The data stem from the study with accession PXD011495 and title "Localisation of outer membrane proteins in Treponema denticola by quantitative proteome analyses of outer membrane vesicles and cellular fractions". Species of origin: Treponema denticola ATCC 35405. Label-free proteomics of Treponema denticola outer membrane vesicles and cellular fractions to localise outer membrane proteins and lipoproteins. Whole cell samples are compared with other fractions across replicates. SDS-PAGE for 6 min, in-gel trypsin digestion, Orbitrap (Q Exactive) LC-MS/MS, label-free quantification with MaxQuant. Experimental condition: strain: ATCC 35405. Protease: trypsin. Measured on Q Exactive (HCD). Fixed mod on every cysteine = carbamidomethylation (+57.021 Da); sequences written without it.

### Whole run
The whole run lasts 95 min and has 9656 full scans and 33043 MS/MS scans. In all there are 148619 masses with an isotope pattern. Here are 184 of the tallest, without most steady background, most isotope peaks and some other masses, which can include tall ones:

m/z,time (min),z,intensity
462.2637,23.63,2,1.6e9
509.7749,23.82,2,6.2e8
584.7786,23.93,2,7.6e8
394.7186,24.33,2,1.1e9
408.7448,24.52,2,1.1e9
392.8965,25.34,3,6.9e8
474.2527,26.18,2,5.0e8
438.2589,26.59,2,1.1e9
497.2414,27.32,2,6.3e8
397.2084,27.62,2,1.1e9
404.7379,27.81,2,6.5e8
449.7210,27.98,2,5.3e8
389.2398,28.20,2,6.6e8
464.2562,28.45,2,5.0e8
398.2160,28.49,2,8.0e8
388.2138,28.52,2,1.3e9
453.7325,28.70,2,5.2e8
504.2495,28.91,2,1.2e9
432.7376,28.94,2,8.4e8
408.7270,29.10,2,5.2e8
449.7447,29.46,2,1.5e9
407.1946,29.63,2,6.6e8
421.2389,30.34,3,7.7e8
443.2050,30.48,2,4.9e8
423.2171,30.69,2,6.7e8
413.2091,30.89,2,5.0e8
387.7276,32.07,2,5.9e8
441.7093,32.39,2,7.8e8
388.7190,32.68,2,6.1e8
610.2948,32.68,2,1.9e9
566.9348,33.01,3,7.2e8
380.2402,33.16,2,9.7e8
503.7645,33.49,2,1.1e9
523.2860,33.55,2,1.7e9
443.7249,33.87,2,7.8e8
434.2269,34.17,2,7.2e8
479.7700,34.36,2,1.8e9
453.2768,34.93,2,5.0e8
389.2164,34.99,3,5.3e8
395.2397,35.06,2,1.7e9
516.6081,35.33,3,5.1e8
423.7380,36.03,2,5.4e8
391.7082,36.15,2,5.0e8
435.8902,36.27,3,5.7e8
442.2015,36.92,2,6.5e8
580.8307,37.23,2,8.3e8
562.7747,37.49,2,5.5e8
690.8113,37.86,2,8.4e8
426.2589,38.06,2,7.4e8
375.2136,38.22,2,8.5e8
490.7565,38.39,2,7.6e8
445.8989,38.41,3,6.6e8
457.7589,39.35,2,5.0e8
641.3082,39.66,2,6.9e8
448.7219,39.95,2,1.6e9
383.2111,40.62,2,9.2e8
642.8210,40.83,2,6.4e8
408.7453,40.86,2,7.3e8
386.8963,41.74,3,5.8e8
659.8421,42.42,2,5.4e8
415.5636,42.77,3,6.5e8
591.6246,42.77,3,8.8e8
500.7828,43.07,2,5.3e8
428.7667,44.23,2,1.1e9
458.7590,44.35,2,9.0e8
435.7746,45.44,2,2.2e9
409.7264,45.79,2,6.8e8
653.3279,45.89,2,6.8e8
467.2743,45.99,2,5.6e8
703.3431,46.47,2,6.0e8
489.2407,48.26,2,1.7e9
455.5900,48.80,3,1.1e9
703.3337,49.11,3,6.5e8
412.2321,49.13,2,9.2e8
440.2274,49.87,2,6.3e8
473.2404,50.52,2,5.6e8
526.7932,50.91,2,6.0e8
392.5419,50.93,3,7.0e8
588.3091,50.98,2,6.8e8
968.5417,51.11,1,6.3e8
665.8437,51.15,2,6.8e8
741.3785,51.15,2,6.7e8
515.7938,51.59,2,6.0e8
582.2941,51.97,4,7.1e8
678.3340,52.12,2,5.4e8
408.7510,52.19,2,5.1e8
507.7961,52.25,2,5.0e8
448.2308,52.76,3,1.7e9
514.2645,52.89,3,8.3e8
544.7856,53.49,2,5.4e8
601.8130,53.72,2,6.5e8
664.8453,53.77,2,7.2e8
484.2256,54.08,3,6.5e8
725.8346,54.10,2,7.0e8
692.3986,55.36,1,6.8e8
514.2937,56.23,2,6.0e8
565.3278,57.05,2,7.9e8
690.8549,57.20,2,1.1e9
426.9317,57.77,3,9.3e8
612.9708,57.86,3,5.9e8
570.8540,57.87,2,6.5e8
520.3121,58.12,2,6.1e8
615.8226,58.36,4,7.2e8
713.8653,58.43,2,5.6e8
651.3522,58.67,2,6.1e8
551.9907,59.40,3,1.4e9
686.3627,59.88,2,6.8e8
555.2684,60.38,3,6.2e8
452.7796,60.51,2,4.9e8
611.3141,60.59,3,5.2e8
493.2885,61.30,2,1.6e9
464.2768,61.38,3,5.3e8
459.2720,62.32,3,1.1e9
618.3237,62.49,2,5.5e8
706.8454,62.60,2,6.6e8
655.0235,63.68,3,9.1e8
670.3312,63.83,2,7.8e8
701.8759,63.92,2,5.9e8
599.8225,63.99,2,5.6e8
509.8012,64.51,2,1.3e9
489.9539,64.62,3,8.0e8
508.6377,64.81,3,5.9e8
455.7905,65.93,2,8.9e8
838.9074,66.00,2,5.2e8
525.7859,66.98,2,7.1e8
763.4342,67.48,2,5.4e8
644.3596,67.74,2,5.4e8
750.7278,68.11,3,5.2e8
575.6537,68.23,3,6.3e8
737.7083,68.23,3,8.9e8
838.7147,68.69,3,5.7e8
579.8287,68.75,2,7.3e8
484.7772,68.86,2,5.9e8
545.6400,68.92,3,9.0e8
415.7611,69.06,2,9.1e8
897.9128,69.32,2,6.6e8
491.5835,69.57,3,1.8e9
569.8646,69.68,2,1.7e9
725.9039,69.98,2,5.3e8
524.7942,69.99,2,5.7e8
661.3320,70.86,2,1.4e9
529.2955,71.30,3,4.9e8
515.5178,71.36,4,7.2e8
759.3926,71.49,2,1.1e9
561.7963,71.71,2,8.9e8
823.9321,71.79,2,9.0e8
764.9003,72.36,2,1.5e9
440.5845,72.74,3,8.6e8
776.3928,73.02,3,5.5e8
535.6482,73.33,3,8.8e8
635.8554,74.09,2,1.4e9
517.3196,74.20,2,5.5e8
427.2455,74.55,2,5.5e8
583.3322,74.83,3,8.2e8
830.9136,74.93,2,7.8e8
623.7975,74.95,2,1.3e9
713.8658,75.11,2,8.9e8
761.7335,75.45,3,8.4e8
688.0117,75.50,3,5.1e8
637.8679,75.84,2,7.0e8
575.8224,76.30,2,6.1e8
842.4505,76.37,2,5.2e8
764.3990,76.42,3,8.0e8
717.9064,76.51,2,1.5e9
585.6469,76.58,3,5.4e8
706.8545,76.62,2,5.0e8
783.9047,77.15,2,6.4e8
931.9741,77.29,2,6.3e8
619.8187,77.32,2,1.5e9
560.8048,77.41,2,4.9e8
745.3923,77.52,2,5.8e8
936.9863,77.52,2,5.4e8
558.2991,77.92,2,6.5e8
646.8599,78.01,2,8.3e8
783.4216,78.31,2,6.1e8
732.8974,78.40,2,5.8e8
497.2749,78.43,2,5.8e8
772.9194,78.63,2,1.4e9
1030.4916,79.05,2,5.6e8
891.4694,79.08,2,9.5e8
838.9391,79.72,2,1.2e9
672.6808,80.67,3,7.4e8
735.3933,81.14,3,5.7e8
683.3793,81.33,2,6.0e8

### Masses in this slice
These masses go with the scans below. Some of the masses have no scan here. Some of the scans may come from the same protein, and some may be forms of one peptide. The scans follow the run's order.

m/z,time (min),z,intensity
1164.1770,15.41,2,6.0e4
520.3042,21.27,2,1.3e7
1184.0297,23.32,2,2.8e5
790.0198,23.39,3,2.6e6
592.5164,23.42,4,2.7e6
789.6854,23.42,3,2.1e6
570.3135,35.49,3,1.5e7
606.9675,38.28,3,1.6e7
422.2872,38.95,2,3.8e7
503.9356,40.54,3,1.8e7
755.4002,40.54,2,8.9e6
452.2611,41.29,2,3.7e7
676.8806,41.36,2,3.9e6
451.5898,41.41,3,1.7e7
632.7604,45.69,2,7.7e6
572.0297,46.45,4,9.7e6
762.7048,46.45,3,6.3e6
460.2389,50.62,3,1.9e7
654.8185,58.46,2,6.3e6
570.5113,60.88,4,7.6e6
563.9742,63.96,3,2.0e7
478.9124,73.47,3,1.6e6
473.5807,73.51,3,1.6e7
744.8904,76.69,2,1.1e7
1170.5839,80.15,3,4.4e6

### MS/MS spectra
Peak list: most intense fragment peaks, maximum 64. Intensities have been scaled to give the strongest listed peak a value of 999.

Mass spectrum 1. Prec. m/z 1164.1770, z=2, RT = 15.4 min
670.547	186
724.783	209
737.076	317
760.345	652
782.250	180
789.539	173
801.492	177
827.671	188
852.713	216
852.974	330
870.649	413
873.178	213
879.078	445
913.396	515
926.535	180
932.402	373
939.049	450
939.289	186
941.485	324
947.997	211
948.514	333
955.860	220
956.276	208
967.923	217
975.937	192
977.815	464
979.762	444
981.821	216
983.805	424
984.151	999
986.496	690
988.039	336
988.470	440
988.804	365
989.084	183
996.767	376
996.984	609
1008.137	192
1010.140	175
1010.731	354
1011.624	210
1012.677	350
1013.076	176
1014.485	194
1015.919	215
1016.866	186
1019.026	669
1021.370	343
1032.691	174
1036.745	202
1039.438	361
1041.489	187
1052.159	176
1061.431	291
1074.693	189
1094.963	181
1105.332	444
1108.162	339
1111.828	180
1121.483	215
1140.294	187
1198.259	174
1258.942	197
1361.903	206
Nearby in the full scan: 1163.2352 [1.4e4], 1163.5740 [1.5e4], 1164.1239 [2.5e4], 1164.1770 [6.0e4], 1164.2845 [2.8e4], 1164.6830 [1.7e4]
Peak labels: none made
Assignment: none found

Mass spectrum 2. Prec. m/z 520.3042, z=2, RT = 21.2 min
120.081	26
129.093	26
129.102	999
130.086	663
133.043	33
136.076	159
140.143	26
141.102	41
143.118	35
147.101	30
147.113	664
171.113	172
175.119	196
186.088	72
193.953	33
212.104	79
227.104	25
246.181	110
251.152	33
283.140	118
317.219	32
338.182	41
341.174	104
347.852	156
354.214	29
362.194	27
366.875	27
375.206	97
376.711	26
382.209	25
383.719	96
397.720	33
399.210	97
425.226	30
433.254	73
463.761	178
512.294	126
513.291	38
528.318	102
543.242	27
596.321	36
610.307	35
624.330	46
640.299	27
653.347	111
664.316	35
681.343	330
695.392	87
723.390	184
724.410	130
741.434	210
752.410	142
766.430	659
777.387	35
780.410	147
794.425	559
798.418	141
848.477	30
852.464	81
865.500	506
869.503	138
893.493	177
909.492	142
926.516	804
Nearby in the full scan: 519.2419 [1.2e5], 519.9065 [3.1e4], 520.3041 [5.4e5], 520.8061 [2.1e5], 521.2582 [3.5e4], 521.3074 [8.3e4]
Peak labels: 129.10 -> y1-H2O, 130.09 -> y1-NH3, 143.12 -> a2, 147.11 -> y1, 171.11 -> b2, 186.09 -> internal GQ, 212.10 -> internal PN, 246.18 -> y2, 283.14 -> internal PNA, 317.22 -> y3, 338.18 -> b4-H2O, 362.19 -> b7 2+, 382.21 -> internal PNAV, 397.72 -> b8 2+, 399.21 -> internal GQGR, 425.23 -> internal GRPN, 463.76 -> y9 2+, 512.29 -> b5, 528.32 -> y5, 695.39 -> a7, 723.39 -> b7, 724.41 -> y7-NH3, 741.43 -> y7, 766.43 -> a8, 794.43 -> b8, 852.46 -> y8-NH3, 865.50 -> a9, 869.50 -> y8, 893.49 -> b9, 909.49 -> y9-NH3, 926.52 -> y9
Assignment: IGQGRPNAVK, 0.99
Protein: Protein RecA (recA, P62221)

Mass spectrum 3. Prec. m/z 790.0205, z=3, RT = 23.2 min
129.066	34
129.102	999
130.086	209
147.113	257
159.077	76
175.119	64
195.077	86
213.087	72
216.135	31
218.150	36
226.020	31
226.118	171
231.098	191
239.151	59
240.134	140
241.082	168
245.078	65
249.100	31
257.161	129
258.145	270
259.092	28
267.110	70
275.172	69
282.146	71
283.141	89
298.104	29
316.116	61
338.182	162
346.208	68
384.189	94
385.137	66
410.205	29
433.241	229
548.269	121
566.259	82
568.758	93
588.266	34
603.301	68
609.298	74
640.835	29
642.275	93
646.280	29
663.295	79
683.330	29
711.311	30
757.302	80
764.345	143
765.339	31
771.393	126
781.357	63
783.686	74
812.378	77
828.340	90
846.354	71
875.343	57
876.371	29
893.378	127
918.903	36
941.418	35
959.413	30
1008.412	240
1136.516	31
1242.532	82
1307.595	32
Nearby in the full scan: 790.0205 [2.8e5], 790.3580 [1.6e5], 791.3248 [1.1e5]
Peak labels: 129.10 -> y1-H2O, 130.09 -> y1-NH3, 147.11 -> y1, 159.08 -> internal TG, 216.14 -> internal SK, 231.10 -> a2, 241.08 -> b2-H2O, 245.08 -> internal ED, 257.16 -> y2-H2O, 258.15 -> y2-NH3, 259.09 -> b2, 275.17 -> y2, 298.10 -> b3-H2O, 316.12 -> b3, 346.21 -> y3, 385.14 -> b4-H2O, 433.24 -> y4, 548.27 -> y5, 568.76 -> y10 2+, 642.28 -> b6-H2O, 663.30 -> y6, 757.30 -> b7-H2O, 764.35 -> y7, 783.69 -> parent-H2O 3+, 828.34 -> b8-H2O, 846.35 -> b8, 876.37 -> y8-NH3, 893.38 -> y8, 918.90 -> y17 2+, 941.42 -> b9-H2O, 1008.41 -> y9, 1136.52 -> y10
Assignment: EEGSKEDALTGNKDETDDSAQK via the M+1 peak, 0.99
Protein: Protein RecA (recA, P62221)

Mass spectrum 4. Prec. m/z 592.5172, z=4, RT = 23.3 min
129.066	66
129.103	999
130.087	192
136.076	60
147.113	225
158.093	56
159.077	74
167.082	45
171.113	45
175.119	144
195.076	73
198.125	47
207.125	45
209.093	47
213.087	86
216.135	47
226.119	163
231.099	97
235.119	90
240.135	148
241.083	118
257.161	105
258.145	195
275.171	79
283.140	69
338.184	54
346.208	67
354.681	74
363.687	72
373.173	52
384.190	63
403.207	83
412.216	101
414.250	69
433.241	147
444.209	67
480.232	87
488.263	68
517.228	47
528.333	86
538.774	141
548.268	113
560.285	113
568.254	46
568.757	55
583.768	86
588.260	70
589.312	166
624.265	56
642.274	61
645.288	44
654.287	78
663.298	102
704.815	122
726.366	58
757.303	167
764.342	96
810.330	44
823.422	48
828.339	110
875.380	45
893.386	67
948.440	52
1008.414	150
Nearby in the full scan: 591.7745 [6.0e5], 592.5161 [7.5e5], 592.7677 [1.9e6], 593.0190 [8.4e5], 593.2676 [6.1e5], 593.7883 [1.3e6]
Peak labels: 129.10 -> y1-H2O, 130.09 -> y1-NH3, 147.11 -> y1, 231.10 -> a2, 241.08 -> b2-H2O, 257.16 -> y2-H2O, 258.15 -> y2-NH3, 275.17 -> y2, 346.21 -> y3, 373.17 -> internal KED, 433.24 -> y4, 444.21 -> internal KEDA, 548.27 -> y5, 568.76 -> y10 2+, 588.26 -> parent-NH3 4+, 642.27 -> b6-H2O, 645.29 -> y6-H2O, 654.29 -> y12 2+, 663.30 -> y6, 704.82 -> y13 2+, 757.30 -> b7-H2O, 764.34 -> y7, 828.34 -> b8-H2O, 875.38 -> y8-H2O, 893.39 -> y8, 1008.41 -> y9
Assignment: EEGSKEDALTGNKDETDDSAQK, 0.99
Protein: Protein RecA (recA, P62221)

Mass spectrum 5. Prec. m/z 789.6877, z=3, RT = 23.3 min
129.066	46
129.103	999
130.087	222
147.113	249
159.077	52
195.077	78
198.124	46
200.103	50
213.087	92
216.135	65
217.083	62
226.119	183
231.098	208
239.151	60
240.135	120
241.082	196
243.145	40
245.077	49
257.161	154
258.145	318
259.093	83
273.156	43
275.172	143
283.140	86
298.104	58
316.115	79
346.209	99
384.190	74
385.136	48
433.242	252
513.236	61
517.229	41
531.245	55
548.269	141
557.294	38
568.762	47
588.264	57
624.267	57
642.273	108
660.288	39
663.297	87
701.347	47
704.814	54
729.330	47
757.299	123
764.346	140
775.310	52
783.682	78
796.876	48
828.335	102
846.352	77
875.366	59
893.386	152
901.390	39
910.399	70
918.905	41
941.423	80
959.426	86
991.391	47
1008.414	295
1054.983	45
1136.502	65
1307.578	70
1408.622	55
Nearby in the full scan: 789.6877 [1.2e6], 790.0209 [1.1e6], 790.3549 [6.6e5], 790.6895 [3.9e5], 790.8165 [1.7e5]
The same neutral mass as scan 4, in a different charge state and at about the same time. Shared peaks include scan 4's y4, y5, y6, y7, y8, y9, y10 2+ and y13 2+.
Peak labels: 129.10 -> y1-H2O, 130.09 -> y1-NH3, 147.11 -> y1, 159.08 -> internal TG, 198.12 -> internal SK-H2O, 200.10 -> internal AQ, 216.14 -> internal SK, 217.08 -> internal TD, 231.10 -> a2, 241.08 -> b2-H2O, 243.15 -> internal NK, 245.08 -> internal ED, 257.16 -> y2-H2O, 258.15 -> y2-NH3, 259.09 -> b2, 273.16 -> internal GSK, 275.17 -> y2, 298.10 -> b3-H2O, 316.12 -> b3, 346.21 -> y3, 385.14 -> b4-H2O, 433.24 -> y4, 513.24 -> b5-H2O, 531.25 -> b5, 548.27 -> y5, 568.76 -> y10 2+, 642.27 -> b6-H2O, 660.29 -> b6, 663.30 -> y6, 704.81 -> y13 2+, 729.33 -> b14-NH3 2+, 757.30 -> b7-H2O, 764.35 -> y7, 775.31 -> b7, 783.68 -> parent-H2O 3+, 796.88 -> y15 2+, 828.34 -> b8-H2O, 846.35 -> b8, 893.39 -> y8, 901.39 -> b17-H2O 2+, 910.40 -> b17 2+, 918.91 -> y17 2+, 941.42 -> b9-H2O, 959.43 -> b9, 991.39 -> y9-NH3, 1008.41 -> y9, 1054.98 -> y20 2+, 1136.50 -> y10, 1307.58 -> y12, 1408.62 -> y13
Assignment: EEGSKEDALTGNKDETDDSAQK, 0.99
Protein: Protein RecA (recA, P62221)

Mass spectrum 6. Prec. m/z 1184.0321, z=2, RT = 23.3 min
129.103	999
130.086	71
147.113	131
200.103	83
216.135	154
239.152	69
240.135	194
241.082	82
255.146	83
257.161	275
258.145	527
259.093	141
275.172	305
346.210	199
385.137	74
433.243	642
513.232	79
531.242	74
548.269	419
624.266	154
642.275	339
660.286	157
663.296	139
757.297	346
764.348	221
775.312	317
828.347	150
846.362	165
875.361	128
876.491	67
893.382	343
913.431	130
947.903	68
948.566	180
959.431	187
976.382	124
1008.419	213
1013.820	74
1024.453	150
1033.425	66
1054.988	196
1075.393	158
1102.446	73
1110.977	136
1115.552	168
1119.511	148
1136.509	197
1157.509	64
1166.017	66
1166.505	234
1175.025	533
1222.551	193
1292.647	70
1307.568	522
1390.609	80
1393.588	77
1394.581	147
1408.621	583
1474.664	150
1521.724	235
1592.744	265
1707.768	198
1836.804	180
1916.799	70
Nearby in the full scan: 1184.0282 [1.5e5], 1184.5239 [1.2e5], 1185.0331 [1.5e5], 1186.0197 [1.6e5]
The same neutral mass as scan 5, at another charge and at about the same time. Shared peaks include scan 5's y6, y7, y8, y9, y10, y12, y13 and y20 2+.
Peak labels: 129.10 -> y1-H2O, 130.09 -> y1-NH3, 147.11 -> y1, 200.10 -> internal AQ, 216.14 -> internal SK, 241.08 -> b2-H2O, 257.16 -> y2-H2O, 258.15 -> y2-NH3, 259.09 -> b2, 275.17 -> y2, 346.21 -> y3, 385.14 -> b4-H2O, 433.24 -> y4, 513.23 -> b5-H2O, 531.24 -> b5, 548.27 -> y5, 642.28 -> b6-H2O, 660.29 -> b6, 663.30 -> y6, 757.30 -> b7-H2O, 764.35 -> y7, 775.31 -> b7, 828.35 -> b8-H2O, 846.36 -> b8, 893.38 -> y8, 959.43 -> b9, 1008.42 -> y9, 1054.99 -> y20 2+, 1102.45 -> b21-NH3 2+, 1110.98 -> b21 2+, 1119.51 -> y21 2+, 1136.51 -> y10, 1175.03 -> parent-H2O 2+, 1307.57 -> y12, 1390.61 -> y13-H2O, 1408.62 -> y13, 1474.66 -> b14, 1521.72 -> y14, 1592.74 -> y15, 1707.77 -> y16, 1836.80 -> y17, 1916.80 -> b18-H2O
Assignment: EEGSKEDALTGNKDETDDSAQK, 0.99
Protein: Protein RecA (recA, P62221)

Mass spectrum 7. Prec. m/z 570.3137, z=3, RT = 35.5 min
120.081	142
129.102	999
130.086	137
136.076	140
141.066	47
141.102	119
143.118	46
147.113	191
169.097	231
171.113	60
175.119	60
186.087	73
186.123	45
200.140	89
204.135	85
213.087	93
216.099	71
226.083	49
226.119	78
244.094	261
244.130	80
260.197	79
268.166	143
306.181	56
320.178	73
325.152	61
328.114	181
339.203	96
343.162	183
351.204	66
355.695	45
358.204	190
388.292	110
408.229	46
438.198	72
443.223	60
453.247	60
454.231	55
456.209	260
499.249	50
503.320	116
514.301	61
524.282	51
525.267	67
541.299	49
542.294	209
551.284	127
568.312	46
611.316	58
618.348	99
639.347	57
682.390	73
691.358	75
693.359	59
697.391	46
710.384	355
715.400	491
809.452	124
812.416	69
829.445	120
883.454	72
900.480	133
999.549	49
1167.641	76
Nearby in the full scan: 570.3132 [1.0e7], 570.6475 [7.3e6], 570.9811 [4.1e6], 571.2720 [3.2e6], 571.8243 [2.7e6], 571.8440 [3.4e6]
Peak labels: 129.10 -> y1-H2O, 130.09 -> y1-NH3, 141.10 -> internal PA-CO, 143.12 -> internal AV-CO, 147.11 -> y1, 169.10 -> internal PA, 171.11 -> internal AV, 186.09 -> internal AN, 200.14 -> b2, 213.09 -> internal PD, 216.10 -> internal NE-CO, 226.08 -> internal NE-H2O, 244.09 -> internal NE, 244.13 -> internal DK, 260.20 -> y2, 268.17 -> internal VPA, 320.18 -> b6 2+, 325.15 -> internal NEV-H2O, 328.11 -> internal PDD, 339.20 -> internal PAVA, 343.16 -> internal NEV, 355.70 -> b7 2+, 358.20 -> y6 2+, 388.29 -> y3, 443.22 -> b4, 453.25 -> internal PAVAN, 456.21 -> internal PDDK, 503.32 -> y4, 514.30 -> a5, 524.28 -> b5-H2O, 525.27 -> b5-NH3, 542.29 -> b5, 618.35 -> y5, 639.35 -> b6, 682.39 -> a7, 693.36 -> b7-NH3, 697.39 -> y6-H2O, 710.38 -> b7, 715.40 -> y6, 809.45 -> b8, 812.42 -> y7-NH3, 829.45 -> y7, 883.45 -> y8-NH3, 900.48 -> y8, 999.55 -> y9, 1167.64 -> y11
Assignment: AKNEVPAVANPDDKLK, 0.99
Protein: Protein RecA (recA, P62221)

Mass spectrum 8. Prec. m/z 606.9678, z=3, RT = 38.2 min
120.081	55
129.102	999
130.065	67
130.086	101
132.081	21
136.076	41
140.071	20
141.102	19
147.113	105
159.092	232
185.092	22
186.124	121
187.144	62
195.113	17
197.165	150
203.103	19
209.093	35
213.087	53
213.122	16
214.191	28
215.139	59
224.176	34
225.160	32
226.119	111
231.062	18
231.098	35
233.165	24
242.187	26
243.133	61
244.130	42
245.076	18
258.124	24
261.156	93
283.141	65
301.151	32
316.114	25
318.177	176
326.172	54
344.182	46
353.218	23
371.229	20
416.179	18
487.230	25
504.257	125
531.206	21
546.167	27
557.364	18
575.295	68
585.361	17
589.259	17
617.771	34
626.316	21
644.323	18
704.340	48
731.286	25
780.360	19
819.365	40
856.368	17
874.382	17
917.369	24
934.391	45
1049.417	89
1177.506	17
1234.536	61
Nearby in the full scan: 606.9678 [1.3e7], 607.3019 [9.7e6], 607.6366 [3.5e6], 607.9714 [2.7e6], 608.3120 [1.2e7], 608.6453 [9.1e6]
Peak labels: 129.10 -> y1-H2O, 130.09 -> y1-NH3, 147.11 -> y1, 159.09 -> imm W, 214.19 -> a2, 224.18 -> b2-H2O, 225.16 -> b2-NH3, 242.19 -> b2, 244.13 -> y2-NH3, 261.16 -> y2, 301.15 -> y3-NH3, 316.11 -> internal DEA, 318.18 -> y3, 326.17 -> internal IET-H2O, 344.18 -> internal IET, 353.22 -> b3-H2O, 371.23 -> b3, 416.18 -> internal GKDD, 487.23 -> y4-NH3, 504.26 -> y4, 557.36 -> a5, 575.30 -> y5, 585.36 -> b5, 589.26 -> y10 2+, 617.77 -> y11 2+, 704.34 -> y6, 780.36 -> y14-H2O 2+, 819.37 -> y7, 917.37 -> y8-NH3, 934.39 -> y8, 1049.42 -> y9, 1177.51 -> y10, 1234.54 -> y11
Assignment: KIETLGKDDDEAWGNK, 0.99
Protein: Protein RecA (recA, P62221)

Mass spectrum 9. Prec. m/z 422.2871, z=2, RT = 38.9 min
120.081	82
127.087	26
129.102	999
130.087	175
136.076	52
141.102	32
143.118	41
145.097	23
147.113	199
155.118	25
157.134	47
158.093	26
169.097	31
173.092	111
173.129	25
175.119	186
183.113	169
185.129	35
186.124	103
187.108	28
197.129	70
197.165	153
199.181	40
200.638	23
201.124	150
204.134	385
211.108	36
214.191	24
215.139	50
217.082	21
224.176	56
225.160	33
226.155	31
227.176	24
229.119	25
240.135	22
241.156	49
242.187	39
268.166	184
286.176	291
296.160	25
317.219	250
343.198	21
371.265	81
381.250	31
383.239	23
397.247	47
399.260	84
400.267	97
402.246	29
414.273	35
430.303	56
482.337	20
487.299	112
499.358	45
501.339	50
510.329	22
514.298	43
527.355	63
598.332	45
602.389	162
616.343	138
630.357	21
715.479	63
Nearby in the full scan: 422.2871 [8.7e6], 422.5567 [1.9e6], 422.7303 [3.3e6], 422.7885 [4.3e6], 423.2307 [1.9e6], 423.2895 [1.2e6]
Peak labels: 129.10 -> y1-H2O, 130.09 -> y1-NH3, 147.11 -> y1, 186.12 -> y2-H2O, 187.11 -> y2-NH3, 204.13 -> y2, 214.19 -> a2, 224.18 -> b2-H2O, 225.16 -> b2-NH3, 242.19 -> b2, 268.17 -> internal LTA-H2O, 286.18 -> internal LTA, 317.22 -> y3, 397.25 -> b4-NH3, 399.26 -> internal LTAI, 414.27 -> b4, 430.30 -> y4, 499.36 -> a5, 501.34 -> y5, 510.33 -> b5-NH3, 527.36 -> b5, 602.39 -> y6, 715.48 -> y7
Assignment: KLTAIIGK, 0.99
Protein: Protein RecA (recA, P62221)

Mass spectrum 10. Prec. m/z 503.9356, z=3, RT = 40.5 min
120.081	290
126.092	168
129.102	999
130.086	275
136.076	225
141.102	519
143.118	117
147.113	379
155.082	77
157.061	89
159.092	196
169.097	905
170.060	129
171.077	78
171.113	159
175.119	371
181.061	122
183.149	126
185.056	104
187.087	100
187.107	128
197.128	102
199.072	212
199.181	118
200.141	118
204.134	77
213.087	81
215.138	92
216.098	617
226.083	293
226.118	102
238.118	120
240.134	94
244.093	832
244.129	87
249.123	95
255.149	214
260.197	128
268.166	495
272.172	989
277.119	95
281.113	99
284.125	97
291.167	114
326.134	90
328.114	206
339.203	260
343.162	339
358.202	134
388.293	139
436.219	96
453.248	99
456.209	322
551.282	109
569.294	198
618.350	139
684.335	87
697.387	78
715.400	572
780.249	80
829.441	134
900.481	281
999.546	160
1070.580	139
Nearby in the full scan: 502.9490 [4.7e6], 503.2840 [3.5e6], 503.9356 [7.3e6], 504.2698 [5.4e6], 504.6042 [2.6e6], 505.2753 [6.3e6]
Relative to scan 7, this peptide measures about 199.13 Da lighter. Shared peaks include scan 7's y2, y3, y5, y6, y6 2+, y7, y8 and y9. Shifted by that mass: that scan's b4 to 244.09 (b2 here), b5 to 343.16 (b3 here).
Peak labels: 129.10 -> y1-H2O, 130.09 -> y1-NH3, 147.11 -> y1, 216.10 -> a2, 226.08 -> b2-H2O, 244.09 -> b2, 260.20 -> y2, 268.17 -> internal VPA, 326.13 -> b3-NH3, 328.11 -> internal PDD, 339.20 -> internal PAVA, 343.16 -> b3, 358.20 -> y6 2+, 388.29 -> y3, 453.25 -> internal PAVAN, 456.21 -> internal PDDK, 569.29 -> internal PDDKL, 618.35 -> y5, 697.39 -> y6-H2O, 715.40 -> y6, 829.44 -> y7, 900.48 -> y8, 999.55 -> y9, 1070.58 -> y10
Assignment: NEVPAVANPDDKLK, 0.99
Protein: Protein RecA (recA, P62221)

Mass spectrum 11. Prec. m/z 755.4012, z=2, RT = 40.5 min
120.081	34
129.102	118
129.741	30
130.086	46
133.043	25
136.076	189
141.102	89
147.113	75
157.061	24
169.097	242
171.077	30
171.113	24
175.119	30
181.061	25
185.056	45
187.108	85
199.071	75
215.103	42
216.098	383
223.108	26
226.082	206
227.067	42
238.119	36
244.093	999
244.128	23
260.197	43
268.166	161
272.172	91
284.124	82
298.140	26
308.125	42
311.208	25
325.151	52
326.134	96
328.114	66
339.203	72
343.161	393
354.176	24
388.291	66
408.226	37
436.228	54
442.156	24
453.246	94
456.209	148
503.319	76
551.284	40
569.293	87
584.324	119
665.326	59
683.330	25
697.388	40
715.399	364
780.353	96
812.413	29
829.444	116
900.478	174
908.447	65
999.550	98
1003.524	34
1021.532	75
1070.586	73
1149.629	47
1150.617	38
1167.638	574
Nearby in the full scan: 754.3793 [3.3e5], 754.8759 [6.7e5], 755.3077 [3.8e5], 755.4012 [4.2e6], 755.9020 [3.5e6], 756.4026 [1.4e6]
Same neutral mass as scan 10, in a different charge state and at about the same time. Shared peaks include scan 10's y1, y2, y3, y6, y7, y8, y9 and y10.
Peak labels: 129.10 -> y1-H2O, 130.09 -> y1-NH3, 141.10 -> internal PA-CO, 147.11 -> y1, 169.10 -> internal PA, 171.11 -> internal AV, 216.10 -> a2, 226.08 -> b2-H2O, 227.07 -> b2-NH3, 244.09 -> b2, 244.13 -> internal DK, 260.20 -> y2, 268.17 -> internal VPA, 325.15 -> b3-H2O, 326.13 -> b3-NH3, 328.11 -> internal PDD, 339.20 -> internal PAVA, 343.16 -> b3, 388.29 -> y3, 442.16 -> internal NPDD, 453.25 -> internal PAVAN, 456.21 -> internal PDDK, 503.32 -> y4, 569.29 -> internal PDDKL, 584.32 -> y11 2+, 697.39 -> y6-H2O, 715.40 -> y6, 812.41 -> y7-NH3, 829.44 -> y7, 900.48 -> y8, 999.55 -> y9, 1070.59 -> y10, 1149.63 -> y11-H2O, 1150.62 -> y11-NH3, 1167.64 -> y11
Assignment: NEVPAVANPDDKLK, 0.99
Protein: Protein RecA (recA, P62221)

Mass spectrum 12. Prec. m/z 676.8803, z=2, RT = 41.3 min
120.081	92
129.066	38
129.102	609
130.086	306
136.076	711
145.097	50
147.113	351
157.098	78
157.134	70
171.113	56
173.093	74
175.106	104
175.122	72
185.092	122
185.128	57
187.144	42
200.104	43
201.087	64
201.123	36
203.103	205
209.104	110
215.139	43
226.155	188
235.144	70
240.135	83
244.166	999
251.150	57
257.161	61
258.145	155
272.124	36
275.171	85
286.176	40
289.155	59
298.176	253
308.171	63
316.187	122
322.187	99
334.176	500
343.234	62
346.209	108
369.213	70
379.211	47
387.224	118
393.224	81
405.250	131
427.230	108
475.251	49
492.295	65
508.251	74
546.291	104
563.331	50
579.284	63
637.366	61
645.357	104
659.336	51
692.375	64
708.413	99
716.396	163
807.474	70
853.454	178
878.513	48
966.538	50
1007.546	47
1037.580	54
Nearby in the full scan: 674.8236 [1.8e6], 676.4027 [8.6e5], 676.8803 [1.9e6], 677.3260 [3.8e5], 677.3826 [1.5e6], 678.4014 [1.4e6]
Peak labels: 129.10 -> y1-H2O, 130.09 -> y1-NH3, 147.11 -> y1, 175.11 -> a2, 185.09 -> b2-H2O, 203.10 -> b2, 257.16 -> y2-H2O, 258.15 -> y2-NH3, 272.12 -> internal AEA, 275.17 -> y2, 286.18 -> internal TIA, 298.18 -> b3-H2O, 308.17 -> internal HAV, 316.19 -> b3, 322.19 -> internal ALH, 346.21 -> y3, 369.21 -> b4-H2O, 379.21 -> internal HAVA, 387.22 -> b4, 393.22 -> internal ALHA, 427.23 -> y8 2+, 475.25 -> y4, 546.29 -> y5, 637.37 -> b6, 645.36 -> y6, 716.40 -> y7, 807.47 -> b8, 853.45 -> y8, 878.51 -> b9, 966.54 -> y9, 1007.55 -> b10, 1037.58 -> y10
Assignment: TTIALHAVAEAQK, 0.99
Protein: Protein RecA (recA, P62221)

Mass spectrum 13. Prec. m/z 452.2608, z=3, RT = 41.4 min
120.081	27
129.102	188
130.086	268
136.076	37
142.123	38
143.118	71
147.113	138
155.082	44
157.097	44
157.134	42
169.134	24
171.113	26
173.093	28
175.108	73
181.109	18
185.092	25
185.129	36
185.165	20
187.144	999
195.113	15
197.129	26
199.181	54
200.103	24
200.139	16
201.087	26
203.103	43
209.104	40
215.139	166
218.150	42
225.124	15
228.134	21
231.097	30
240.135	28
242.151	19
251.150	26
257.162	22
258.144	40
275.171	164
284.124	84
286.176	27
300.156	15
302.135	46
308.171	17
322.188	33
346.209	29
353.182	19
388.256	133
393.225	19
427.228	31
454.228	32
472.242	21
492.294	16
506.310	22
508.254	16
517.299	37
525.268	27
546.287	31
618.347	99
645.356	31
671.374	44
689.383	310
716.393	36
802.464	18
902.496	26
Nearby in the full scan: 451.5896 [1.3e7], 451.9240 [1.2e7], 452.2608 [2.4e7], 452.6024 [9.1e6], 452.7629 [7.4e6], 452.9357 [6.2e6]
Peak labels: 129.10 -> y1-H2O, 130.09 -> y1-NH3, 147.11 -> y1, 175.11 -> a2, 185.09 -> b2-H2O, 203.10 -> b2, 242.15 -> internal AVA, 257.16 -> y2-H2O, 258.14 -> y2-NH3, 275.17 -> y2, 286.18 -> internal TIA, 300.16 -> internal VAE, 308.17 -> internal HAV, 322.19 -> internal ALH, 346.21 -> y3, 393.23 -> internal ALHA, 427.23 -> y8 2+, 546.29 -> y5, 645.36 -> y6, 716.39 -> y7
Assignment: TTIALHAVAEAQK via the M+2 peak, 0.99
Protein: Protein RecA (recA, P62221)

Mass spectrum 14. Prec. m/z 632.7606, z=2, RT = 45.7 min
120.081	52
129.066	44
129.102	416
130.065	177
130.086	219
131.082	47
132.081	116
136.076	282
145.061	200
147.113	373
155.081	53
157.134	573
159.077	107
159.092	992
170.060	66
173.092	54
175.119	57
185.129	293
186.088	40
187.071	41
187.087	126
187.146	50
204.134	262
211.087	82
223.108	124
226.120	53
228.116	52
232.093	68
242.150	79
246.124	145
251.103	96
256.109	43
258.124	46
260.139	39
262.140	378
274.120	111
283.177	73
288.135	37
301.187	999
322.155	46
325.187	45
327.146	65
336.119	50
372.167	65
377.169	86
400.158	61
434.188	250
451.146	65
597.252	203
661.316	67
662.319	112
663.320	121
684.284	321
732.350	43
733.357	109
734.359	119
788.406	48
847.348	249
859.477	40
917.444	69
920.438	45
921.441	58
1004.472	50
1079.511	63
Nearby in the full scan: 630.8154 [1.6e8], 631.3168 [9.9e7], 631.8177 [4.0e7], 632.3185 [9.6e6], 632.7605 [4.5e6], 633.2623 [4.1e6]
Peak labels: 129.10 -> y1-H2O, 130.09 -> y1-NH3, 136.08 -> imm Y, 145.06 -> b2, 147.11 -> y1, 159.09 -> imm W, 232.09 -> b3, 262.14 -> y2, 336.12 -> internal YGD, 377.17 -> y3, 400.16 -> b4-H2O, 434.19 -> y4, 451.15 -> internal YGDD, 597.25 -> y5, 684.28 -> y6, 847.35 -> y7
Assignment: SGSWYSYGDDK, 0.99
Protein: Protein RecA (recA, P62221)

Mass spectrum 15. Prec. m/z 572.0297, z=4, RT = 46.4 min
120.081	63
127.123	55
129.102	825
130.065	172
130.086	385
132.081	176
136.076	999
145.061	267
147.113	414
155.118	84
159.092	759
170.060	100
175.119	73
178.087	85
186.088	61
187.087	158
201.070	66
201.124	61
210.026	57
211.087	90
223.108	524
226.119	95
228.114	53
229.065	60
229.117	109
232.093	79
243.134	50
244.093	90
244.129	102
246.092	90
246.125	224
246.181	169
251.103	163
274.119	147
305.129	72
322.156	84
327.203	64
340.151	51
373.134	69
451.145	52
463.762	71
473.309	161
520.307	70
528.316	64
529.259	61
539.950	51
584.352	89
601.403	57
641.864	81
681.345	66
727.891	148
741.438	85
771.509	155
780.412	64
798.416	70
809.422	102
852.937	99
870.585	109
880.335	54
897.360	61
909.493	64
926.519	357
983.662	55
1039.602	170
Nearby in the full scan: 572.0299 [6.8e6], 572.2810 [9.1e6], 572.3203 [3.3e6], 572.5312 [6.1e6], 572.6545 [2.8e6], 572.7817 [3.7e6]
Relative to scan 14, this peptide measures about 1020.58 Da heavier. The peaks in common include scan 14's b2, b3 and y1.
Peak labels: 129.10 -> y1-H2O, 130.09 -> y1-NH3, 136.08 -> imm Y, 145.06 -> b2, 147.11 -> y1, 159.09 -> imm W, 186.09 -> internal GQ, 223.11 -> internal YS-CO, 232.09 -> b3, 244.13 -> internal DK, 246.13 -> internal SW-CO, 246.18 -> y2, 251.10 -> internal YS, 274.12 -> internal SW, 451.15 -> internal YGDD, 463.76 -> y9 2+, 520.31 -> y10 2+, 528.32 -> y5, 539.95 -> y15 3+, 584.35 -> y11 2+, 641.86 -> y12 2+, 727.89 -> y14 2+, 741.44 -> y7, 809.42 -> y15 2+, 852.94 -> y16 2+, 909.49 -> y9-NH3, 926.52 -> y9, 1039.60 -> y10
Assignment: SGSWYSYGDDKIGQGRPNAVK, 0.99
Protein: Protein RecA (recA, P62221)

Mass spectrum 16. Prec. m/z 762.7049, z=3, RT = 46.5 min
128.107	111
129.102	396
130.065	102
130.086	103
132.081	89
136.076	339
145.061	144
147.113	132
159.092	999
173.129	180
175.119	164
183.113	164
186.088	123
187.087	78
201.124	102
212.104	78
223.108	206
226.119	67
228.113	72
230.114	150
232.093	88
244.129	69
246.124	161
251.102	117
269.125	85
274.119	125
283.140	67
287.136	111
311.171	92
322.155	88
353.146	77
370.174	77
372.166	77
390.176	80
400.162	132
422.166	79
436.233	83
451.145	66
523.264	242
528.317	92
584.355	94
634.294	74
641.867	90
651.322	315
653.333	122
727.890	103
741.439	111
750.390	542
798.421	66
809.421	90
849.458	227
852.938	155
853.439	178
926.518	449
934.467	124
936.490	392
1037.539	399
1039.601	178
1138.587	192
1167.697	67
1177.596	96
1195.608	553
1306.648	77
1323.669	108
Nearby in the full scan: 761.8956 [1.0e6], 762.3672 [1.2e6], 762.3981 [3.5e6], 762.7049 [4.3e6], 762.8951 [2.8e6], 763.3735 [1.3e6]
Peak labels: 129.10 -> y1-H2O, 130.09 -> y1-NH3, 136.08 -> imm Y, 145.06 -> b2, 147.11 -> y1, 159.09 -> imm W, 232.09 -> b3, 283.14 -> internal PNA, 400.16 -> b4-H2O, 451.15 -> internal YGDD, 528.32 -> y5, 584.36 -> y11 2+, 641.87 -> y12 2+, 727.89 -> y14 2+, 741.44 -> y7, 809.42 -> y15 2+, 852.94 -> y16 2+, 853.44 -> y16 2+ iso1, 926.52 -> y9, 934.47 -> y17 2+, 1039.60 -> y10, 1167.70 -> y11
Assignment: SGSWYSYGDDKIGQGRPNAVK via the M+1 peak, 0.99
Protein: Protein RecA (recA, P62221)

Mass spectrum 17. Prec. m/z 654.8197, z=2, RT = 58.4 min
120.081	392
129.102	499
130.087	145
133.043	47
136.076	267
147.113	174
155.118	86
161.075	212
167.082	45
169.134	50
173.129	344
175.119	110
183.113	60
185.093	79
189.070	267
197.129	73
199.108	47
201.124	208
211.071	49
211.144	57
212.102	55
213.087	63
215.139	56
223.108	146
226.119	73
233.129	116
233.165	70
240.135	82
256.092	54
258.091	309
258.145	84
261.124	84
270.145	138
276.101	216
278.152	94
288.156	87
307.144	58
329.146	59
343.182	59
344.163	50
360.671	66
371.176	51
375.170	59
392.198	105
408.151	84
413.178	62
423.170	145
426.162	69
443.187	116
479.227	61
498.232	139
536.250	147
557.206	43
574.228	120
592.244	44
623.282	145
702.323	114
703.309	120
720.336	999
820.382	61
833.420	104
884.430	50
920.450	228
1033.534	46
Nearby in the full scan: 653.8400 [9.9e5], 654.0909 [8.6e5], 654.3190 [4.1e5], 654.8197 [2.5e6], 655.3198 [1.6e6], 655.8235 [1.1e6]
Peak labels: 129.10 -> y1-H2O, 130.09 -> y1-NH3, 147.11 -> y1, 161.08 -> a2, 167.08 -> internal PS-H2O, 173.13 -> internal SI-CO, 183.11 -> internal SI-H2O, 185.09 -> internal PS, 189.07 -> b2, 201.12 -> internal SI, 211.14 -> internal LP, 258.09 -> b3-H2O, 261.12 -> y2-NH3, 270.15 -> internal SIS-H2O, 276.10 -> b3, 278.15 -> y2, 288.16 -> internal SIS, 329.15 -> internal PSGS, 360.67 -> y7 2+, 371.18 -> b4-H2O, 375.17 -> y3-NH3, 392.20 -> y3, 443.19 -> internal PSGSN, 479.23 -> y4, 536.25 -> y5, 574.23 -> internal PSGSNM, 623.28 -> y6, 702.32 -> y7-H2O, 703.31 -> y7-NH3, 720.34 -> y7, 833.42 -> y8, 920.45 -> y9, 1033.53 -> y10
Assignment: GMSISLPSGSNMK, 0.99
Protein: Metallo-beta-lactamase family protein (TDE_2498, Q73JT7)

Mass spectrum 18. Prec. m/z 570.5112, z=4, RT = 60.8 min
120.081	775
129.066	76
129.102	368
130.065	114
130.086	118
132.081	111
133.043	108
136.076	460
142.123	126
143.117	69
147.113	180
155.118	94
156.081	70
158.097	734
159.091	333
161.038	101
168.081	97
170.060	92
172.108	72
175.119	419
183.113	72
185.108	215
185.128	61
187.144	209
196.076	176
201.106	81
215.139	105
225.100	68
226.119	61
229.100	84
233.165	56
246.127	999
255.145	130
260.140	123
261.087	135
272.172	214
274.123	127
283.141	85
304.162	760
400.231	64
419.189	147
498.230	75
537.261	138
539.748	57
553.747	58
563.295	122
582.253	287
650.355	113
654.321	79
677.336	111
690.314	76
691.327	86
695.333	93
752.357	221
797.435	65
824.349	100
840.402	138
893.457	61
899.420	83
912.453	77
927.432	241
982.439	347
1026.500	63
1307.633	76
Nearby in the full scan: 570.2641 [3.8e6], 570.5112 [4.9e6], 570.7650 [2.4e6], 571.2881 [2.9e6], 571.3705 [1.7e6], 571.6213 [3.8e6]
Peak labels: 120.08 -> imm F, 133.04 -> a1, 136.08 -> imm Y, 175.12 -> y1, 225.10 -> internal SH, 246.13 -> a2, 274.12 -> b2, 283.14 -> internal PGQ, 304.16 -> y2, 419.19 -> y3, 582.25 -> y4, 695.33 -> y5, 752.36 -> y6, 899.42 -> y7
Assignment: CIPSHFMHSPGQFGLYDER via the M+1 peak, 0.90
Protein: Metallo-beta-lactamase family protein (TDE_2498, Q73JT7)

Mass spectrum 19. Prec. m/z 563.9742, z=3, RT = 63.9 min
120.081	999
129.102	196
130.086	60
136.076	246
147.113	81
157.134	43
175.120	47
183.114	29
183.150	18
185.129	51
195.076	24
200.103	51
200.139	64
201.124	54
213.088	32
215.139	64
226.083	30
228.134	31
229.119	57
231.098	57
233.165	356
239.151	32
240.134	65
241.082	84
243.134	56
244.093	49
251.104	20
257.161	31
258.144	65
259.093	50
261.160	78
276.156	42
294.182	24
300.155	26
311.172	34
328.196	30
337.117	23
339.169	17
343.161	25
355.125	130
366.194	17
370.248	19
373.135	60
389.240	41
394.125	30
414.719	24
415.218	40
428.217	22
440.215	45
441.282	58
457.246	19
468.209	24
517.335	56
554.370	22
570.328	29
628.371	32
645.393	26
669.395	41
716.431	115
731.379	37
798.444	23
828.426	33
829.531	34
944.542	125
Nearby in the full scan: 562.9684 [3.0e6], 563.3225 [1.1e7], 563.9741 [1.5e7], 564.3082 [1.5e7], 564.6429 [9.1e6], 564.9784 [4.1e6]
Peak labels: 120.08 -> imm F, 129.10 -> y1-H2O, 130.09 -> y1-NH3, 147.11 -> y1, 157.13 -> internal IA-CO, 185.13 -> internal IA, 200.10 -> internal AQ, 200.14 -> internal NI-CO, 201.12 -> internal ID-CO, 215.14 -> internal LE-CO, 226.08 -> internal EN-H2O, 228.13 -> internal NI, 229.12 -> internal ID, 231.10 -> internal EE-CO, 233.17 -> a2, 241.08 -> internal EE-H2O, 243.13 -> internal LE, 244.09 -> internal EN, 257.16 -> internal QK, 258.14 -> y2-H2O, 259.09 -> internal EE, 261.16 -> b2, 276.16 -> y2, 300.16 -> internal DIA, 328.20 -> internal AQK, 343.16 -> internal NID, 355.13 -> internal EEN-H2O, 370.25 -> internal QKI, 373.14 -> internal EEN, 389.24 -> y3, 428.22 -> internal DIAQ, 441.28 -> internal IAQK, 517.34 -> y4, 628.37 -> y5-NH3, 645.39 -> y5, 716.43 -> y6, 944.54 -> y8
Assignment: FLEENIDIAQKIEK, 0.99
Protein: Protein RecA (recA, P62221)

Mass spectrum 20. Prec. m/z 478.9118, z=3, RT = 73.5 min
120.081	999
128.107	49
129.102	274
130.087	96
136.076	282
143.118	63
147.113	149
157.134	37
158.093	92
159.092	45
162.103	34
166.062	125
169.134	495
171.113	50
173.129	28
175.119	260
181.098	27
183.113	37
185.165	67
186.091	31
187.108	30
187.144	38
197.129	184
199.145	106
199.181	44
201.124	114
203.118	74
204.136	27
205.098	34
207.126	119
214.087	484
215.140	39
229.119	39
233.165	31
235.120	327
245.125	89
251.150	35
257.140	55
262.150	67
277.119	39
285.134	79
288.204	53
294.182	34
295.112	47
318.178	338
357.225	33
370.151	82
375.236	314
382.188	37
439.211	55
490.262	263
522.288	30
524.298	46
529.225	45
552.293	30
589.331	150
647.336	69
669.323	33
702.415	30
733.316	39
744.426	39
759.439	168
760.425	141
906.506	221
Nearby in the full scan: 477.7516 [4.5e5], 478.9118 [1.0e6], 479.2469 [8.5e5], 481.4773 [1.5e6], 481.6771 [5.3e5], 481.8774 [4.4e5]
Peak labels: 120.08 -> imm F, 158.09 -> y1-NH3, 175.12 -> y1, 245.13 -> y2-NH3, 262.15 -> y2, 295.11 -> b2, 357.23 -> y3-H2O, 375.24 -> y3, 382.19 -> internal PHF, 439.21 -> internal PHFG, 490.26 -> y4, 522.29 -> y9 2+, 529.23 -> b4, 552.29 -> internal PHFGI, 589.33 -> y5, 702.42 -> y6, 733.32 -> b6, 759.44 -> y7, 906.51 -> y8
Assignment: FM[Oxidation]PHFGIVDISR, 0.99
Protein: Metallo-beta-lactamase family protein (TDE_2498, Q73JT7)

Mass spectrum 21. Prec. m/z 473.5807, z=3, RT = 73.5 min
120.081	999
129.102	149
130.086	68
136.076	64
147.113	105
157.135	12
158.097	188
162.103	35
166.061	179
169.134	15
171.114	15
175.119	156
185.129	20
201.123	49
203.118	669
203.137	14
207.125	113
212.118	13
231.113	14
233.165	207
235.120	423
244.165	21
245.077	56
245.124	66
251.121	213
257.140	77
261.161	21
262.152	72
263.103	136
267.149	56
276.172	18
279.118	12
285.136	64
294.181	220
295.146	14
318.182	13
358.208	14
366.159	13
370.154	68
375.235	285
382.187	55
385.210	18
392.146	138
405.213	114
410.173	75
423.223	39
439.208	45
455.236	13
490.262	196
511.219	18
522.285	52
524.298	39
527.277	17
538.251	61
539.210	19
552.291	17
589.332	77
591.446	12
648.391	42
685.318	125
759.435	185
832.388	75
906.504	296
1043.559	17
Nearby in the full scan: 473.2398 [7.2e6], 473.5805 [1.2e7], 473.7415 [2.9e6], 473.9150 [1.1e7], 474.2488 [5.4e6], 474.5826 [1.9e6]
Compared with scan 20, the neutral mass is about 15.99 Da lighter. Shared peaks include that scan's y1, y2, y3, y4, y5, y7, y8 and y9 2+. Moved by the same mass: that scan's b2 to 279.12.
Peak labels: 120.08 -> imm F, 175.12 -> y1, 245.12 -> y2-NH3, 251.12 -> a2, 262.15 -> y2, 279.12 -> b2, 318.18 -> internal FGI, 358.21 -> y3-NH3, 366.16 -> internal MPH, 375.24 -> y3, 382.19 -> internal PHF, 385.21 -> internal GIVD, 439.21 -> internal PHFG, 490.26 -> y4, 522.29 -> y9 2+, 552.29 -> internal PHFGI, 589.33 -> y5, 759.44 -> y7, 906.50 -> y8, 1043.56 -> y9
Assignment: FMPHFGIVDISR, 0.99
Protein: Metallo-beta-lactamase family protein (TDE_2498, Q73JT7)

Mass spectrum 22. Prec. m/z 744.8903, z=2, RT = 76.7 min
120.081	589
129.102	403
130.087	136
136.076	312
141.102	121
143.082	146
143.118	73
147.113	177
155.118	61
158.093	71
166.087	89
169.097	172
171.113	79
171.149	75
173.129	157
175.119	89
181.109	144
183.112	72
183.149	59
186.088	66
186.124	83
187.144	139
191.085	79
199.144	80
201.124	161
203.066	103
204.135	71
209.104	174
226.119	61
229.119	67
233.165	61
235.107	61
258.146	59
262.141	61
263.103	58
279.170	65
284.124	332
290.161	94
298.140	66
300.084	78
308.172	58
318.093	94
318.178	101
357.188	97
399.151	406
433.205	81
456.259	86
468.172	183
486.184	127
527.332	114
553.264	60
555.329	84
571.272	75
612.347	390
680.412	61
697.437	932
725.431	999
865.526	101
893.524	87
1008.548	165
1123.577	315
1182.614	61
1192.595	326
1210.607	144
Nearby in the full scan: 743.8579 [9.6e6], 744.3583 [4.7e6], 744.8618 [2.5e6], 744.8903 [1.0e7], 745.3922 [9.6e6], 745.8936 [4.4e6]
Peak labels: 120.08 -> imm F, 166.09 -> y1, 279.17 -> y2, 284.12 -> internal PAD, 300.08 -> internal DDS-H2O, 318.09 -> internal DDS, 357.19 -> b3, 399.15 -> internal PADD, 456.26 -> b4, 486.18 -> internal PADDS, 527.33 -> a5, 555.33 -> b5, 612.35 -> b6, 697.44 -> a7, 725.43 -> b7, 865.53 -> a9, 893.52 -> b9, 1008.55 -> b10, 1123.58 -> b11, 1182.61 -> a12, 1192.60 -> b12-H2O, 1210.61 -> b12
Assignment: RAEVVGLPADDSLF, 0.99
Protein: Protein RecA (recA, P62221)

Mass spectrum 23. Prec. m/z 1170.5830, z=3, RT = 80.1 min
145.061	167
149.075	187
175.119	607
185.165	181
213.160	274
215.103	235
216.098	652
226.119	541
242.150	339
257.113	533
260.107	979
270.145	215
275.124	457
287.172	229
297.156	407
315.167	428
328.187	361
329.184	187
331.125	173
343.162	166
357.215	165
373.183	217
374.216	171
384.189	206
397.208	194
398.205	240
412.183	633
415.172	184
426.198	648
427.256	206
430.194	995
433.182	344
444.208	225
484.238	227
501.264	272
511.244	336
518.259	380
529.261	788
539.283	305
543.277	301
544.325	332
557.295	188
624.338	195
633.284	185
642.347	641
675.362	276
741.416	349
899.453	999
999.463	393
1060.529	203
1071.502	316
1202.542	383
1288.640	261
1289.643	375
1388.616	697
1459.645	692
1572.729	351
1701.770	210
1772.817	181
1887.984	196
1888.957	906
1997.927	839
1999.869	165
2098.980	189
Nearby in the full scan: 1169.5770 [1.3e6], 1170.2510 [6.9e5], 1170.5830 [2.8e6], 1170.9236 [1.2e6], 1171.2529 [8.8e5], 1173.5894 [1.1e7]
Peak labels: 145.06 -> b2, 175.12 -> y1, 185.17 -> internal VI-CO, 213.16 -> internal VI, 215.10 -> internal VD, 216.10 -> b3, 226.12 -> internal PQ, 242.15 -> internal LQ, 287.17 -> a4, 297.16 -> b4-H2O, 315.17 -> b4, 328.19 -> internal DVI, 329.18 -> internal SVAA, 343.16 -> internal GAVD, 357.22 -> internal AALT, 374.22 -> y3, 398.21 -> y7-NH3 2+, 412.18 -> b5-H2O, 426.20 -> internal PQAE, 427.26 -> internal VDVI, 430.19 -> b5, 501.26 -> a6, 529.26 -> b6, 539.28 -> internal PQAEI, 544.33 -> y5, 624.34 -> b7-H2O, 642.35 -> b7, 675.36 -> y6, 741.42 -> b8, 899.45 -> y8, 999.46 -> y19 2+, 1071.50 -> y10, 1202.54 -> y11, 1388.62 -> y13, 1459.65 -> y14, 1572.73 -> y15, 1701.77 -> y16, 1772.82 -> y17, 1997.93 -> y19, 2098.98 -> y20
Assignment: SGAVDVIVIDSVAALTPQAEIAGEMGDSHMGLQAR via the M+1 peak, 0.99
Protein: Protein RecA (recA, P62221)

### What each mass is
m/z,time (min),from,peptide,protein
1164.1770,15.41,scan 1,unlabelled,-
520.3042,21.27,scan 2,IGQGRPNAVK,recA
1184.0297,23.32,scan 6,EEGSKEDALTGNKDETDDSAQK,recA
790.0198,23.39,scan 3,EEGSKEDALTGNKDETDDSAQK via the M+1 peak,recA
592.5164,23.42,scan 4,EEGSKEDALTGNKDETDDSAQK,recA
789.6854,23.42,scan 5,EEGSKEDALTGNKDETDDSAQK,recA
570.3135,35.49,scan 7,AKNEVPAVANPDDKLK,recA
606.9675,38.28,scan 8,KIETLGKDDDEAWGNK,recA
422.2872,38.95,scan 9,KLTAIIGK,recA
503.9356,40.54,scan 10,NEVPAVANPDDKLK,recA
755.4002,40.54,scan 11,NEVPAVANPDDKLK,recA
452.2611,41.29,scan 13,TTIALHAVAEAQK via the M+2 peak,recA
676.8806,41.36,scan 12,TTIALHAVAEAQK,recA
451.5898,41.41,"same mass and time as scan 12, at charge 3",TTIALHAVAEAQK,recA
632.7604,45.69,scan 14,SGSWYSYGDDK,recA
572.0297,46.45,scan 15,SGSWYSYGDDKIGQGRPNAVK,recA
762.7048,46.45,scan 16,SGSWYSYGDDKIGQGRPNAVK via the M+1 peak,recA
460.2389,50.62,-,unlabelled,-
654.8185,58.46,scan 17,GMSISLPSGSNMK,Metallo-beta-lactamase family protein (Q73JT7)
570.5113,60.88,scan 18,CIPSHFMHSPGQFGLYDER via the M+1 peak,Metallo-beta-lactamase family protein (Q73JT7)
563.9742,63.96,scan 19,FLEENIDIAQKIEK,recA
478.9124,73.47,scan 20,FM[Oxidation]PHFGIVDISR,Metallo-beta-lactamase family protein (Q73JT7)
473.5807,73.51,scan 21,FMPHFGIVDISR,Metallo-beta-lactamase family protein (Q73JT7)
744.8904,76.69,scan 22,RAEVVGLPADDSLF,recA
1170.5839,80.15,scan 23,SGAVDVIVIDSVAALTPQAEIAGEMGDSHMGLQAR via the M+1 peak,recA

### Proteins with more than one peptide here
- Scans 2, 3, 4, 5, 6, 7, 8, 9, 10, 11, 12, 13, 14, 15, 16, 19, 22 and 23: 12 peptides of Protein RecA (recA, P62221). These scans cover residues 4-19, 85-97, 147-181, 189-196, 239-254, 300-334, 371-392 and 401-414 of its 414 residues.
- Scans 17, 18, 20 and 21: 3 peptides of Metallo-beta-lactamase family protein (TDE_2498, Q73JT7). These scans cover residues 109-120 and 128-159 of its 255 residues.